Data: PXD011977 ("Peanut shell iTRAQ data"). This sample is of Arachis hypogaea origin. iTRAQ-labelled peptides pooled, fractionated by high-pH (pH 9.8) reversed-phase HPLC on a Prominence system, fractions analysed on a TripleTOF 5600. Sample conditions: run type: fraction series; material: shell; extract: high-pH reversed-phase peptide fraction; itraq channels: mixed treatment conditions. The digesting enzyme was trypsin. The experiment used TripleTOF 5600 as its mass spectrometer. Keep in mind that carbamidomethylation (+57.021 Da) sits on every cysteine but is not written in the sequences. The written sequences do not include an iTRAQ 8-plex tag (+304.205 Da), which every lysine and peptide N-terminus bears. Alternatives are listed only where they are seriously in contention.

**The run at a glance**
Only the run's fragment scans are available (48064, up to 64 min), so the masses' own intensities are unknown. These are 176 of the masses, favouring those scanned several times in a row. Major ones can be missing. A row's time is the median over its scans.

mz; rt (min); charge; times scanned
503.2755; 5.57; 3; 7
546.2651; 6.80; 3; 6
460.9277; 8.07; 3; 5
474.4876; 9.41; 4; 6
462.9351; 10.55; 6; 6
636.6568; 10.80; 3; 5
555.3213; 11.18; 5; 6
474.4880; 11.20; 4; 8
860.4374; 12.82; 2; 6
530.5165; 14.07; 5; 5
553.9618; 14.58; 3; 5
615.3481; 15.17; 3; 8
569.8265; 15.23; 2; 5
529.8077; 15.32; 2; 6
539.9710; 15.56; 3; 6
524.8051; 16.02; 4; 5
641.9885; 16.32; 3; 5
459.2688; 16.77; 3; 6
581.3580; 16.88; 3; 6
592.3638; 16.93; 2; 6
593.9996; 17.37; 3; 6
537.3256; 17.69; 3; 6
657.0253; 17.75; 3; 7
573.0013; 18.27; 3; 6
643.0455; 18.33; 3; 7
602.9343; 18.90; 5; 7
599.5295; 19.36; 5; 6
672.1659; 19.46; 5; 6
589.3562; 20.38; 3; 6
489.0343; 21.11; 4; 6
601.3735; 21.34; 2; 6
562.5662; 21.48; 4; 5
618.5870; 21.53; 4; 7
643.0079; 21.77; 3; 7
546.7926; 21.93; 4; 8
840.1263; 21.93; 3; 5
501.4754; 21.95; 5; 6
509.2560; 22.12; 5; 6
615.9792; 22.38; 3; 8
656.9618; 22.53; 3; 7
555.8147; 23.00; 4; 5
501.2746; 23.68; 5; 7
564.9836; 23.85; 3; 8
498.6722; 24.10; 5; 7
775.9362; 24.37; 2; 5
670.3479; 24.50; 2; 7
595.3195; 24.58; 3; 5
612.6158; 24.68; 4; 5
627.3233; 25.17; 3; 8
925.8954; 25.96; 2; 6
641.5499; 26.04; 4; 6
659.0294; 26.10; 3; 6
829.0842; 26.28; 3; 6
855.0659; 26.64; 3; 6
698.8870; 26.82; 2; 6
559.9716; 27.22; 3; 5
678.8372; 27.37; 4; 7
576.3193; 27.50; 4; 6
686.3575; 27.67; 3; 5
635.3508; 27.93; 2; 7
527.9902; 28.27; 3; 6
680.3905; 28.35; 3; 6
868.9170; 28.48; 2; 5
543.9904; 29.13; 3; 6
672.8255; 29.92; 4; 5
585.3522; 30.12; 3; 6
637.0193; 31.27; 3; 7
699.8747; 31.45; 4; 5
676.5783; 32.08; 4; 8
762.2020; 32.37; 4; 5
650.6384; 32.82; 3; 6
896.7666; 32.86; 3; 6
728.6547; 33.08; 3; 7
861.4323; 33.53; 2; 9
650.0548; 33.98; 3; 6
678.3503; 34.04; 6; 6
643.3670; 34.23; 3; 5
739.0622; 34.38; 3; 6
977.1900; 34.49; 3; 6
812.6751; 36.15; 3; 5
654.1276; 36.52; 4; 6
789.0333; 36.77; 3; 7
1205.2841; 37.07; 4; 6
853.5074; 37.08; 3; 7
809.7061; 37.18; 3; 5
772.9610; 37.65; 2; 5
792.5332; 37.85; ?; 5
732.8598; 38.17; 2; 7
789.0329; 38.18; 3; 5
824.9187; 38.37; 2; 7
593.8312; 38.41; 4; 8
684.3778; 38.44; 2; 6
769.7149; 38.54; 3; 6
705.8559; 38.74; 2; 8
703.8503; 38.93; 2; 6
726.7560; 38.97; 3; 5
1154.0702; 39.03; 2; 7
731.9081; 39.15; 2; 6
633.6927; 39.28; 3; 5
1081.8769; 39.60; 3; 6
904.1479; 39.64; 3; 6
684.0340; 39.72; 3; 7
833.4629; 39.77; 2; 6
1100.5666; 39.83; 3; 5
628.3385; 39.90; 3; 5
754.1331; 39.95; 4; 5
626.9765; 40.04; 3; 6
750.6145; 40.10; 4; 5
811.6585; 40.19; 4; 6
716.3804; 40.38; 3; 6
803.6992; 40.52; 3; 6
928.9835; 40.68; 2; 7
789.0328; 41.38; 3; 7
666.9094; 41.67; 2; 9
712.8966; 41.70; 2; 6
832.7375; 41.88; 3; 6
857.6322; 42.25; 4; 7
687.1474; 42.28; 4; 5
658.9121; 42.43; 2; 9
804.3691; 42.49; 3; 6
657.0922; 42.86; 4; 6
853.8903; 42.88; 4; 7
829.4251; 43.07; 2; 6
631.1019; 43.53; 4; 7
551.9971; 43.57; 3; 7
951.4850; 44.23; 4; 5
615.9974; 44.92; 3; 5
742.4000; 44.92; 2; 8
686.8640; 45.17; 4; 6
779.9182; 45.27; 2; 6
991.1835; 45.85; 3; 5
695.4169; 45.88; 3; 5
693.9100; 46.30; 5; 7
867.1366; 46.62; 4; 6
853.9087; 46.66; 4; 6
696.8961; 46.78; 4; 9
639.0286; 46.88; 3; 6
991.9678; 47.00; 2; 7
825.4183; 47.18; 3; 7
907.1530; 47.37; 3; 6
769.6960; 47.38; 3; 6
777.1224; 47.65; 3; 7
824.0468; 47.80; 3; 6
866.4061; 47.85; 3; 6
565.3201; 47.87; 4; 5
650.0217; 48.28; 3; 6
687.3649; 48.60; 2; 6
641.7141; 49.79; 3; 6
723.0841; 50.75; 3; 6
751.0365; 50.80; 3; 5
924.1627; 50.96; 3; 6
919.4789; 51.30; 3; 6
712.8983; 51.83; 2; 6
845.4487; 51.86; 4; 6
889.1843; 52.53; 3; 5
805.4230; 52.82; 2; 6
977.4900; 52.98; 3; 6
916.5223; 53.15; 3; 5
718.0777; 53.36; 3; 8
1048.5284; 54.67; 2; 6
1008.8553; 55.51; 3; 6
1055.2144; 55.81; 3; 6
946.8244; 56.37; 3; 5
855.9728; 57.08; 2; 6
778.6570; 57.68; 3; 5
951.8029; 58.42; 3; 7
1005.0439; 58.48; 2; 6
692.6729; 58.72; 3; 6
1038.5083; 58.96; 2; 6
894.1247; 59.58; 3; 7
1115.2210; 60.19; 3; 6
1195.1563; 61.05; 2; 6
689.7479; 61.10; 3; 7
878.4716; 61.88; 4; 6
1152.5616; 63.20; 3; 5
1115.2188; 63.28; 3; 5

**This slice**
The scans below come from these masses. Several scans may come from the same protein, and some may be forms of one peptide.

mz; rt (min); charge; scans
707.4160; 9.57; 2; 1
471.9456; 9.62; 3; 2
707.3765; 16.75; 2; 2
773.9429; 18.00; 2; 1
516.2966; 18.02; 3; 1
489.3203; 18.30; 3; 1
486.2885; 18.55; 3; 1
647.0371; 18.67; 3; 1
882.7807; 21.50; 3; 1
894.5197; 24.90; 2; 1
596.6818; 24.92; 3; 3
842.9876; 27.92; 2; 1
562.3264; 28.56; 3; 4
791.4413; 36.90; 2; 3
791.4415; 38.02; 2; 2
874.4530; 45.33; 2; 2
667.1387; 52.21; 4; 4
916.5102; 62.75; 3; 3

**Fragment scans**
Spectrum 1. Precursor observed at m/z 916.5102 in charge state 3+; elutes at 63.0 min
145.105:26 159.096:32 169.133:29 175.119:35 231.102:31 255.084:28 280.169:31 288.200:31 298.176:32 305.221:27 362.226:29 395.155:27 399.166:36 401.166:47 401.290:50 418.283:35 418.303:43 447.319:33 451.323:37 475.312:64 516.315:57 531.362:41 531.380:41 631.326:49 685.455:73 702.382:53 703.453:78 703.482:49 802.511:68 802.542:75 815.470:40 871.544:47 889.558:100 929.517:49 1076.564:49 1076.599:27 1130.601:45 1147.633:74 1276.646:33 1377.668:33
Assigned peaks:
ion	m/z
y1	175.119
y2	288.200
y3	401.290
y4	516.315
y6	702.382
y7	815.470
y8	929.517
y9	1076.564
y10	1147.633
y11	1276.646
b1	418.303
b2	531.380
b4	703.453
b5	802.542
b6	889.558
y10-NH3	1130.601
b4-H2O	685.455
b6-H2O	871.544
internal TPV	298.176
Candidates:
  LLTAVSPSTPVTEAFNLADDILR (0.99)

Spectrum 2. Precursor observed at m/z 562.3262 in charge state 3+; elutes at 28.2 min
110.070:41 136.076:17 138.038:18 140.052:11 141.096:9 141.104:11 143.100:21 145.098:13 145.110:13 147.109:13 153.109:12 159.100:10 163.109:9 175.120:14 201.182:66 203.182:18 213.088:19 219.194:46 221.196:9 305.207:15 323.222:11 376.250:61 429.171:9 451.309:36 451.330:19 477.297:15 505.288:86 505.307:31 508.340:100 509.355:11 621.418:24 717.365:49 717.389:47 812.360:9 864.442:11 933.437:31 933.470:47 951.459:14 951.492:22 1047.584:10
Assigned peaks:
ion	m/z
y1	451.309
y2	508.340
y3	621.418
b1	376.250
b2	505.288
b4	717.365
b5	864.442
b6	951.459
b6-H2O	933.470
a2	477.297
Candidates:
  AEPDFSILGK (0.99)

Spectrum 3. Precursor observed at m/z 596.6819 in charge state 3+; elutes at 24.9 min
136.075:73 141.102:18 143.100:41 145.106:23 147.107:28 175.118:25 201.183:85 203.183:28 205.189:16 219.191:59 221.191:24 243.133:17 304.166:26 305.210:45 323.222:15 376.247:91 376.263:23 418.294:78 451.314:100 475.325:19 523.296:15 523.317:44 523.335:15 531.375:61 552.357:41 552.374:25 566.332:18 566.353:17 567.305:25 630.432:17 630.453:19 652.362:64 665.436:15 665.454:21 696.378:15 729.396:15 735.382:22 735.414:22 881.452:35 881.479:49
Assigned peaks:
ion	m/z
y1	451.314
y2	552.374
y3	665.454
b1	376.247
b2	523.317
b3	652.362
b5	881.479
intact tag	305.210
Candidates:
  AFETQLELTK (0.99)

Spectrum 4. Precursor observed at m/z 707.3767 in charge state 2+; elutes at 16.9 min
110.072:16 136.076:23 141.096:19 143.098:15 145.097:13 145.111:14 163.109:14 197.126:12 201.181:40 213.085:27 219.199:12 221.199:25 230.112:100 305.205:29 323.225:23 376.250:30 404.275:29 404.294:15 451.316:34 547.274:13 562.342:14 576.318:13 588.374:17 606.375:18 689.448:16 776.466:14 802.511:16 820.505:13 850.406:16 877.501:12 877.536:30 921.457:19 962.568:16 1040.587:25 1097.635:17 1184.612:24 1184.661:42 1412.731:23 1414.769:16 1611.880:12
Assigned peaks:
ion	m/z
y2	230.112
b1	404.275
b3	606.375
b5	820.505
b6	877.536
b7	1040.587
b8	1097.635
b9	1184.661
y2-NH3	213.085
b3-H2O	588.374
b5-H2O	802.511
immonium Y	136.076
Candidates:
  VTTTIGYGSPN (0.99)

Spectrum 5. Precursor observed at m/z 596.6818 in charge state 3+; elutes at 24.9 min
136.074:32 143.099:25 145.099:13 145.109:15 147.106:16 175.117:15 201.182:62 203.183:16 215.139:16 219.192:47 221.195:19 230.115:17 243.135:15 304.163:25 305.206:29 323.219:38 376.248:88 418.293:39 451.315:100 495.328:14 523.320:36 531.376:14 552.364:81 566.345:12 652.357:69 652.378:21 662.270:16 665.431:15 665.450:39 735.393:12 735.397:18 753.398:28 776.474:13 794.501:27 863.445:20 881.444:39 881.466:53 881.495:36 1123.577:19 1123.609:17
The same precursor as scan 3 and at about the same time. The peaks in common include scan 3's b1, b2, b3, b5, y1, y2 and y3.
Assigned peaks:
ion	m/z
y1	451.315
y2	552.364
y3	665.450
y4	794.501
b1	376.248
b2	523.320
b3	652.357
b4	753.398
b5	881.466
b7	1123.609
y4-H2O	776.474
b4-H2O	735.397
b5-H2O	863.445
a2	495.328
internal LT	215.139
internal TQ	230.115
internal LE	243.135
Candidates:
  AFETQLELTK (0.99)

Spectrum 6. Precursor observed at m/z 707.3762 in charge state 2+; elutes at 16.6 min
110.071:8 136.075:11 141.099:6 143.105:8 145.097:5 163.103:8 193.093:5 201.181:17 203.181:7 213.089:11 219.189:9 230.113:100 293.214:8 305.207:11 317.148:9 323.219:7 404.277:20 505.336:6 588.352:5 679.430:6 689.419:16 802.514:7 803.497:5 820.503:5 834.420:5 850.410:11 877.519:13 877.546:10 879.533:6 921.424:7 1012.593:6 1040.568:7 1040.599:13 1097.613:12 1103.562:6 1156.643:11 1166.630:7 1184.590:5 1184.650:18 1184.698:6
Same precursor as scan 4 and at about the same time. Recurring here: that scan's b1, b5, b6, b7, b8, b9 and y2.
Assigned peaks:
ion	m/z
y2	230.113
y3	317.148
b1	404.277
b2	505.336
b5	820.503
b6	877.519
b7	1040.599
b8	1097.613
b9	1184.650
y2-NH3	213.089
b4-H2O	689.419
b9-H2O	1166.630
a7	1012.593
a9	1156.643
immonium Y	136.075
Candidates:
  VTTTIGYGSPN (0.99)

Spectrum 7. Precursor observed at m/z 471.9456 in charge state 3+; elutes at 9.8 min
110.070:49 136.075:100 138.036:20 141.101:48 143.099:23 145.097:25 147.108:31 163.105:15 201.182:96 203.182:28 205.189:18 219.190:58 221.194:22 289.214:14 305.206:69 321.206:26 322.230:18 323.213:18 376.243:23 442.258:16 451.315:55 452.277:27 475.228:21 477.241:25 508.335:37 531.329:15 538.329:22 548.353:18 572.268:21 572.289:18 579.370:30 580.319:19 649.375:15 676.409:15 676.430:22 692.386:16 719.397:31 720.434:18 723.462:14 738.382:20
Assigned peaks:
ion	m/z
y1	451.315
y2	508.335
y3	579.370
y4	676.430
b1	452.277
Candidates:
  FGASAPAGK (0.90)

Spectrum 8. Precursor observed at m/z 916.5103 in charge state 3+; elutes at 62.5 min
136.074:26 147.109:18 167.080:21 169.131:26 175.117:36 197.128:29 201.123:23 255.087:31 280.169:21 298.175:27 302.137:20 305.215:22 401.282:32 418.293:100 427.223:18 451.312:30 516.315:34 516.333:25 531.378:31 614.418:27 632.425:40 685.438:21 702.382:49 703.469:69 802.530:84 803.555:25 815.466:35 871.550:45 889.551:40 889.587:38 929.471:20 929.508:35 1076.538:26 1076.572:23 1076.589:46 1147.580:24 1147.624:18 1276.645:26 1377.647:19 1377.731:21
The same precursor as scan 1. Shared peaks include that scan's y3, y4, y6, y7, y8, y9, y10 and y11.
Assigned peaks:
ion	m/z
y1	175.117
y3	401.282
y4	516.315
y6	702.382
y7	815.466
y8	929.508
y9	1076.572
y10	1147.624
y11	1276.645
b1	418.293
b2	531.378
b3	632.425
b4	703.469
b5	802.530
b6	889.551
b3-H2O	614.418
b4-H2O	685.438
b6-H2O	871.550
internal PV-CO	169.131
internal PV	197.128
internal VT	201.123
internal TPV	298.175
Candidates:
  LLTAVSPSTPVTEAFNLADDILR (0.99)

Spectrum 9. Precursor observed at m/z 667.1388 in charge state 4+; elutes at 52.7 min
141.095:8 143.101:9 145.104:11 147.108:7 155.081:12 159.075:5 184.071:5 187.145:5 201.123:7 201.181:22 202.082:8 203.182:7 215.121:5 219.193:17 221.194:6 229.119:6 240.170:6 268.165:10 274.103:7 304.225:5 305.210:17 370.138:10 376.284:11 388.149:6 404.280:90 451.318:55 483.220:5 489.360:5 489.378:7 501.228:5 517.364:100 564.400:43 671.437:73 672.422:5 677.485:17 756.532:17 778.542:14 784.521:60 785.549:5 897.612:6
Assigned peaks:
ion	m/z
y1	451.318
y2	564.400
y3	677.485
b1	404.280
b2	517.364
b4	671.437
b5	784.521
b6	897.612
a1	376.284
a5	756.532
internal PG	155.081
internal SA	159.075
internal SN-H2O	184.071
internal DL-CO	201.123
internal SN	202.082
internal DL	229.119
internal LPG	268.165
internal SAD	274.103
intact tag	305.210
Candidates:
  VLPGLIGGSADLASSNMTLLK (0.45)
  VLPGLLGGSADLASSNMTLLK (0.45)
Leucine and isoleucine cannot be told apart here.

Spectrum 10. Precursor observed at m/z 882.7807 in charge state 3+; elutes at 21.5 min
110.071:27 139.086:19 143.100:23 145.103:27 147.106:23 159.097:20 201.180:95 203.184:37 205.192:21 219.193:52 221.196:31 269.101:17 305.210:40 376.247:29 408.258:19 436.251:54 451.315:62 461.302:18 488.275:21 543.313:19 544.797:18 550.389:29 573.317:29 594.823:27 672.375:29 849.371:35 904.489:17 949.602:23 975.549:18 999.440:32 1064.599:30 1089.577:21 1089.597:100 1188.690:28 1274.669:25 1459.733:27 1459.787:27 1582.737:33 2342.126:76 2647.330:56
Assigned peaks:
ion	m/z
y1	451.315
y2	550.389
y6	1064.599
b1	436.251
b2	573.317
b3	672.375
a1	408.258
immonium H	110.071
intact tag	305.210
Candidates:
  MHVTMDRYENDWNVVK via the M+1 peak (0.80)

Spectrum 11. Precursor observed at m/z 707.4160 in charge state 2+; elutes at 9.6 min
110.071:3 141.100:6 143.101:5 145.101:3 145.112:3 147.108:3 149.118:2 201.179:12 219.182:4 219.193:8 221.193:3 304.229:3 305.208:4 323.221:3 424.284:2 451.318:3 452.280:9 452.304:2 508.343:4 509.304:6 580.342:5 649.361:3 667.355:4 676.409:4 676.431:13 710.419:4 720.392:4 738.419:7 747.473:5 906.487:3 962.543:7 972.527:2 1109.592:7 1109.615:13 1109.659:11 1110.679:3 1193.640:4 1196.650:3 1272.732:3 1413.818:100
The same neutral mass as scan 7, at another charge and at about the same time. Shared peaks include that scan's b1, y1, y2 and y4.
Assigned peaks:
ion	m/z
y1	451.318
y2	508.343
y4	676.431
y5	747.473
y8	962.543
b1	452.280
b2	509.304
b3	580.342
b5	738.419
b7	906.487
b4-H2O	649.361
b5-H2O	720.392
a1	424.284
a5	710.419
Candidates:
  FGASAPAGK (0.99)

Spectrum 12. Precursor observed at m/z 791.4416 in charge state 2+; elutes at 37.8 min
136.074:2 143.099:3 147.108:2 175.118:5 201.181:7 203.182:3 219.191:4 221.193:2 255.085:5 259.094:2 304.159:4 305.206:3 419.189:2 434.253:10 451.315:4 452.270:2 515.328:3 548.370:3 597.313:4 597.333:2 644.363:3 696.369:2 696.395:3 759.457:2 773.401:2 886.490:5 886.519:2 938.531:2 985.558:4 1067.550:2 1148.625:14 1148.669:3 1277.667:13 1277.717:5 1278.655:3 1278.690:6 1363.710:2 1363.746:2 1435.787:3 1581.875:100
Assigned peaks:
ion	m/z
y1	175.118
y4	515.328
y5	644.363
y6	773.401
y7	886.490
y8	985.558
y9	1148.625
b1	434.253
b2	597.313
b3	696.395
b6	1067.550
b8-NH3	1277.667
precursor	1581.875
immonium Y	136.074
Candidates:
  EYVLEELNIR (0.99)

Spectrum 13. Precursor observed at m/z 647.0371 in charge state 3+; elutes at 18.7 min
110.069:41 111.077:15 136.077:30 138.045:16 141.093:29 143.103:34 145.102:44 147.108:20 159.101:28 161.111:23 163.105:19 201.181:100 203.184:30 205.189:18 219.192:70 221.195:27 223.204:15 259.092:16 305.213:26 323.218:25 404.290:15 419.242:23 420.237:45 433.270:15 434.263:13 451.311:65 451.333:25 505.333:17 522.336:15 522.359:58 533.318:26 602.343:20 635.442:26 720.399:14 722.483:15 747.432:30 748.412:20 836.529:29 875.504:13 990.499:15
Assigned peaks:
ion	m/z
y1	451.311
y2	522.359
y3	635.442
y4	722.483
y5	836.529
b1	420.237
b2	533.318
b4	748.412
b6	990.499
b3-H2O	602.343
a2	505.333
intact tag	305.213
Candidates:
  N(deam)LSQQNLNSLAK (0.99)

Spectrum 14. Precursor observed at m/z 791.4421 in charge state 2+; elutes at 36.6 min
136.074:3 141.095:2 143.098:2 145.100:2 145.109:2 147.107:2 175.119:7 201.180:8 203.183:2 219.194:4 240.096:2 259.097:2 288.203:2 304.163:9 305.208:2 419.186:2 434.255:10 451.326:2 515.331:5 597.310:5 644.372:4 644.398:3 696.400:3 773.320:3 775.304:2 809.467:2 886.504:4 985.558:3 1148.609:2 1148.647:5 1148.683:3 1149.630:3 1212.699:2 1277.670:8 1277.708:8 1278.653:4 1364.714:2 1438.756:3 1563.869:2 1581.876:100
Same precursor as scan 12. Recurring here: scan 12's b2, b3, y1, y4, y5, y7, y8 and y9.
Assigned peaks:
ion	m/z
y1	175.119
y2	288.203
y4	515.331
y5	644.372
y7	886.504
y8	985.558
y9	1148.647
b1	434.255
b2	597.310
b3	696.400
b4	809.467
b8-NH3	1277.670
precursor	1581.876
immonium Y	136.074
Candidates:
  EYVLEELNIR (0.99)

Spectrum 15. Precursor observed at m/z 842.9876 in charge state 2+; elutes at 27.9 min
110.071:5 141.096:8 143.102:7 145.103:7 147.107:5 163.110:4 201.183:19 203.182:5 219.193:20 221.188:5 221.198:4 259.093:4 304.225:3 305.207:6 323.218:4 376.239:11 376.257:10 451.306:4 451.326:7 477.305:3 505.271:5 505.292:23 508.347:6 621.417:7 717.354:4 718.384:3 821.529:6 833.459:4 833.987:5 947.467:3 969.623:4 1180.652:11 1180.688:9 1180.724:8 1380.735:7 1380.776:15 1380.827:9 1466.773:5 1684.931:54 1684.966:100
The same neutral mass as scan 2, at another charge and at about the same time. The peaks in common include scan 2's b1, b2, y2 and y3.
Assigned peaks:
ion	m/z
y1	451.326
y2	508.347
y3	621.417
y5	821.529
y8	1180.688
b1	376.257
b2	505.292
a2	477.305
precursor-H2O 2+	833.987
precursor	1684.966
Candidates:
  AEPDFSILGK (0.99)

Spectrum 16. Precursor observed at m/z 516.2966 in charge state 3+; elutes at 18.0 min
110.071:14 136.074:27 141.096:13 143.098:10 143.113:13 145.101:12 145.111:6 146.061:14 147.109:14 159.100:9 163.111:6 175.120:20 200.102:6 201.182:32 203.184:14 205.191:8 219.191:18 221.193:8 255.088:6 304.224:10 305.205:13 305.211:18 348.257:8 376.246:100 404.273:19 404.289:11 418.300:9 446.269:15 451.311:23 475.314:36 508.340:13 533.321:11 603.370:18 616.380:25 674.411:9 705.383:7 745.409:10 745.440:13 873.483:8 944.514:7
Assigned peaks:
ion	m/z
y1	175.120
y4	446.269
y6	616.380
y7	745.409
y8	873.483
y9	944.514
b1	376.246
b2	475.314
b3	603.370
b4	674.411
a1	348.257
internal QA	200.102
intact tag	305.211
Candidates:
  AVQAQEGIASLR (0.99)

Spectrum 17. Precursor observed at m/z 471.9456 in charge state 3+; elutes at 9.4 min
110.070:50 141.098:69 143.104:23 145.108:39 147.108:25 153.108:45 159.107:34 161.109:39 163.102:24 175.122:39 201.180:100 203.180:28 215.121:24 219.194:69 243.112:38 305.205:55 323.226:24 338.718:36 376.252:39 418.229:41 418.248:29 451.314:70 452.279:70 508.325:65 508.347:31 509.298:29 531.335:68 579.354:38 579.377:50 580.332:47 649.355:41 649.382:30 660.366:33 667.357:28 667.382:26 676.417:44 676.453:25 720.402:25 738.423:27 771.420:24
Same precursor as scan 7 and at about the same time. Recurring here: that scan's b1, y1, y2, y3 and y4.
Assigned peaks:
ion	m/z
y1	451.314
y2	508.347
y3	579.377
y4	676.417
y4 2+	338.718
b1	452.279
b2	509.298
b3	580.332
b4	667.382
b5	738.423
b4-H2O	649.355
b5-H2O	720.402
Candidates:
  FGASAPAGK (0.99)

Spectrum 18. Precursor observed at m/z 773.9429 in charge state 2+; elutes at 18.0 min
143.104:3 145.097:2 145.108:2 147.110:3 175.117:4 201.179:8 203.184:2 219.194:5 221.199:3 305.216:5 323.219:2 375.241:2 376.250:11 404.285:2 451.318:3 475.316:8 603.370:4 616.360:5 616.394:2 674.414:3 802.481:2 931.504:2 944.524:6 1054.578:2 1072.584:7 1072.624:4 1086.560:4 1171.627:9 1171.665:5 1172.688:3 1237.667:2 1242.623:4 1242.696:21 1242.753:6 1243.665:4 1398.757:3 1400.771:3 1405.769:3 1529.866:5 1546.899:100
The same neutral mass as scan 16, at another charge and at about the same time. Shared peaks include that scan's b1, b2, b3, b4, y1 and y9.
Assigned peaks:
ion	m/z
y1	175.117
y3	375.241
y9	944.524
y10	1072.584
y11	1171.627
b1	376.250
b2	475.316
b3	603.370
b4	674.414
b5	802.481
b6	931.504
y10-H2O	1054.578
Candidates:
  AVQAQEGIASLR (0.99)

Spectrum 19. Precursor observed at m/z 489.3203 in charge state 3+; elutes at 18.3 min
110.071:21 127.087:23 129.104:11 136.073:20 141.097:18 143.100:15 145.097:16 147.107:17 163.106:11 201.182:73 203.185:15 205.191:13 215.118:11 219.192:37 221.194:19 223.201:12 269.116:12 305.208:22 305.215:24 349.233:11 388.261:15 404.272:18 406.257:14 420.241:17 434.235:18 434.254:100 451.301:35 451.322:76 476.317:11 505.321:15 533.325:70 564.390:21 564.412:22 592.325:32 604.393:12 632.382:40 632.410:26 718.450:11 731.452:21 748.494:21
Assigned peaks:
ion	m/z
y1	451.322
b1	434.254
b2	533.325
b3	632.382
b5 2+	451.301
a1	406.257
a2	505.321
a3	604.393
intact tag	305.215
Candidates:
  EVVIRGGK (0.25)

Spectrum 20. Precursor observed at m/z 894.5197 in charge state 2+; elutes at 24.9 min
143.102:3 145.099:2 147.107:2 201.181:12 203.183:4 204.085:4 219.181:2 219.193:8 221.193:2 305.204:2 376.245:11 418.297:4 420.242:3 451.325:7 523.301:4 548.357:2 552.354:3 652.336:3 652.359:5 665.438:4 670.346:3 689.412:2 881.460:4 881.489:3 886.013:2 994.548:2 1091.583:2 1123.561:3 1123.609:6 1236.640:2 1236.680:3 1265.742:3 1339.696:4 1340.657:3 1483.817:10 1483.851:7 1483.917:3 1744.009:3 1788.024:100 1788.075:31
Same neutral mass as scan 3, at another charge and at about the same time. Shared peaks include scan 3's b1, b3, b5, y1 and y3.
Assigned peaks:
ion	m/z
y1	451.325
y3	665.438
y8	1265.742
b1	376.245
b3	652.359
b5	881.460
b6	994.548
b7	1123.609
b8	1236.680
precursor-NH3 2+	886.013
precursor	1788.024
Candidates:
  AFETQLELTK (0.99)

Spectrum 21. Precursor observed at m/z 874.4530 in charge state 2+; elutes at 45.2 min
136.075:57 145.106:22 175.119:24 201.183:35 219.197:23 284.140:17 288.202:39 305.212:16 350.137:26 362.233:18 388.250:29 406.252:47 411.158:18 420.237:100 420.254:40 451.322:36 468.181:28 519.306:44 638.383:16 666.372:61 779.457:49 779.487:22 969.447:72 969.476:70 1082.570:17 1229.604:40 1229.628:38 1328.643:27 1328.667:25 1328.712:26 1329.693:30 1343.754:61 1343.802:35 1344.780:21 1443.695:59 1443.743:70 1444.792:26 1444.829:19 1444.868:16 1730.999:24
Assigned peaks:
ion	m/z
y1	175.119
y7	969.447
y9	1229.604
y10	1328.667
b1	420.237
b2	519.306
b3	666.372
b4	779.457
a3	638.383
immonium Y	136.075
intact tag	305.212
Candidates:
  DVFLPWYNAYR (0.75)

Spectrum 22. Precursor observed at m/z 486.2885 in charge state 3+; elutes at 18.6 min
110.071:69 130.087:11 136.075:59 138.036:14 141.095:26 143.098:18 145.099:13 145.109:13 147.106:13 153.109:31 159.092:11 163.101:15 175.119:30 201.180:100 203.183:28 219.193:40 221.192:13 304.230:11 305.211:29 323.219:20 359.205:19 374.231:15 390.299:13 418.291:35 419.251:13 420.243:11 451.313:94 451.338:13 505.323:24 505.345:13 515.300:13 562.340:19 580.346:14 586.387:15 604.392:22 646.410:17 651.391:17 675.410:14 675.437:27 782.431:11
Assigned peaks:
ion	m/z
y1	451.313
y3	651.391
y4	782.431
b1	418.291
b2	505.323
b3	604.392
y2-H2O	562.340
a1	390.299
intact tag	305.211
Candidates:
  ISVAMAEK (0.90)

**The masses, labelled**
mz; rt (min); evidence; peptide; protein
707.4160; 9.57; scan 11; FGASAPAGK; transketolase (A0A444XUY6)
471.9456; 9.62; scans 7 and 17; FGASAPAGK; transketolase (A0A444XUY6)
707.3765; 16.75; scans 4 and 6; VTTTIGYGSPN; transketolase (A0A444XUY6)
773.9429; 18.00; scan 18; AVQAQEGIASLR; Uncharacterized protein (A0A445CQH5)
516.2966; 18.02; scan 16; AVQAQEGIASLR; Uncharacterized protein (A0A445CQH5)
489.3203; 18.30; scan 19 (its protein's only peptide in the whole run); EVVIRGGK (only a guess); Uncharacterized protein (A0A445C6Y3), if the peptide is right (rests on one peptide)
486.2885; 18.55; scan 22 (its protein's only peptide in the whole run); ISVAMAEK; Transcription initiation factor TFIID subunit 15b (A0A445AMM9) (rests on one peptide)
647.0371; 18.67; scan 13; N(deam)LSQQNLNSLAK; transketolase (A0A444XUY6)
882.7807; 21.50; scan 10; MHVTMDRYENDWNVVK via the M+1 peak (uncertain); 2,3-bisphosphoglycerate-independent phosphoglycerate mutase (A0A445DE35), if the peptide is right
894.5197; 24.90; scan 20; AFETQLELTK; isoleucine--tRNA ligase (A0A445D7A9)
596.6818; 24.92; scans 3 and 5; AFETQLELTK; isoleucine--tRNA ligase (A0A445D7A9)
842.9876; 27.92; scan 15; AEPDFSILGK; isoleucine--tRNA ligase (A0A445D7A9)
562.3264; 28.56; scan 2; AEPDFSILGK; isoleucine--tRNA ligase (A0A445D7A9)
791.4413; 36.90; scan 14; EYVLEELNIR; isoleucine--tRNA ligase (A0A445D7A9)
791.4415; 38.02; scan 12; EYVLEELNIR; isoleucine--tRNA ligase (A0A445D7A9)
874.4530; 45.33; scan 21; DVFLPWYNAYR (uncertain); isoleucine--tRNA ligase (A0A445D7A9), if the peptide is right
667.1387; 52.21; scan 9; VLPGLIGGSADLASSNMTLLK (I or L uncertain); transketolase (A0A444XUY6)
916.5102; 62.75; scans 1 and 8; LLTAVSPSTPVTEAFNLADDILR; Uncharacterized protein (A0A445CQH5)

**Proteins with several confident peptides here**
- Scans 1, 8, 16 and 18: 2 peptides of Uncharacterized protein (Ahy_A06g028190, A0A445CQH5). These scans cover residues 252-263 and 277-299 of its 477 residues.
- Scans 2, 3, 5, 12, 14, 15 and 20: 3 peptides of isoleucine--tRNA ligase (Ahy_A05g024756, A0A445D7A9). These scans cover residues 28-37, 894-903 and 919-928 of its 1195 residues. Scan 21 may belong here too.
- Scans 4, 6, 7, 9, 11, 13 and 17: 4 peptides of transketolase (Ahy_B09g099515, A0A444XUY6). These scans cover residues 342-352, 455-487 and 733-741 of its 761 residues.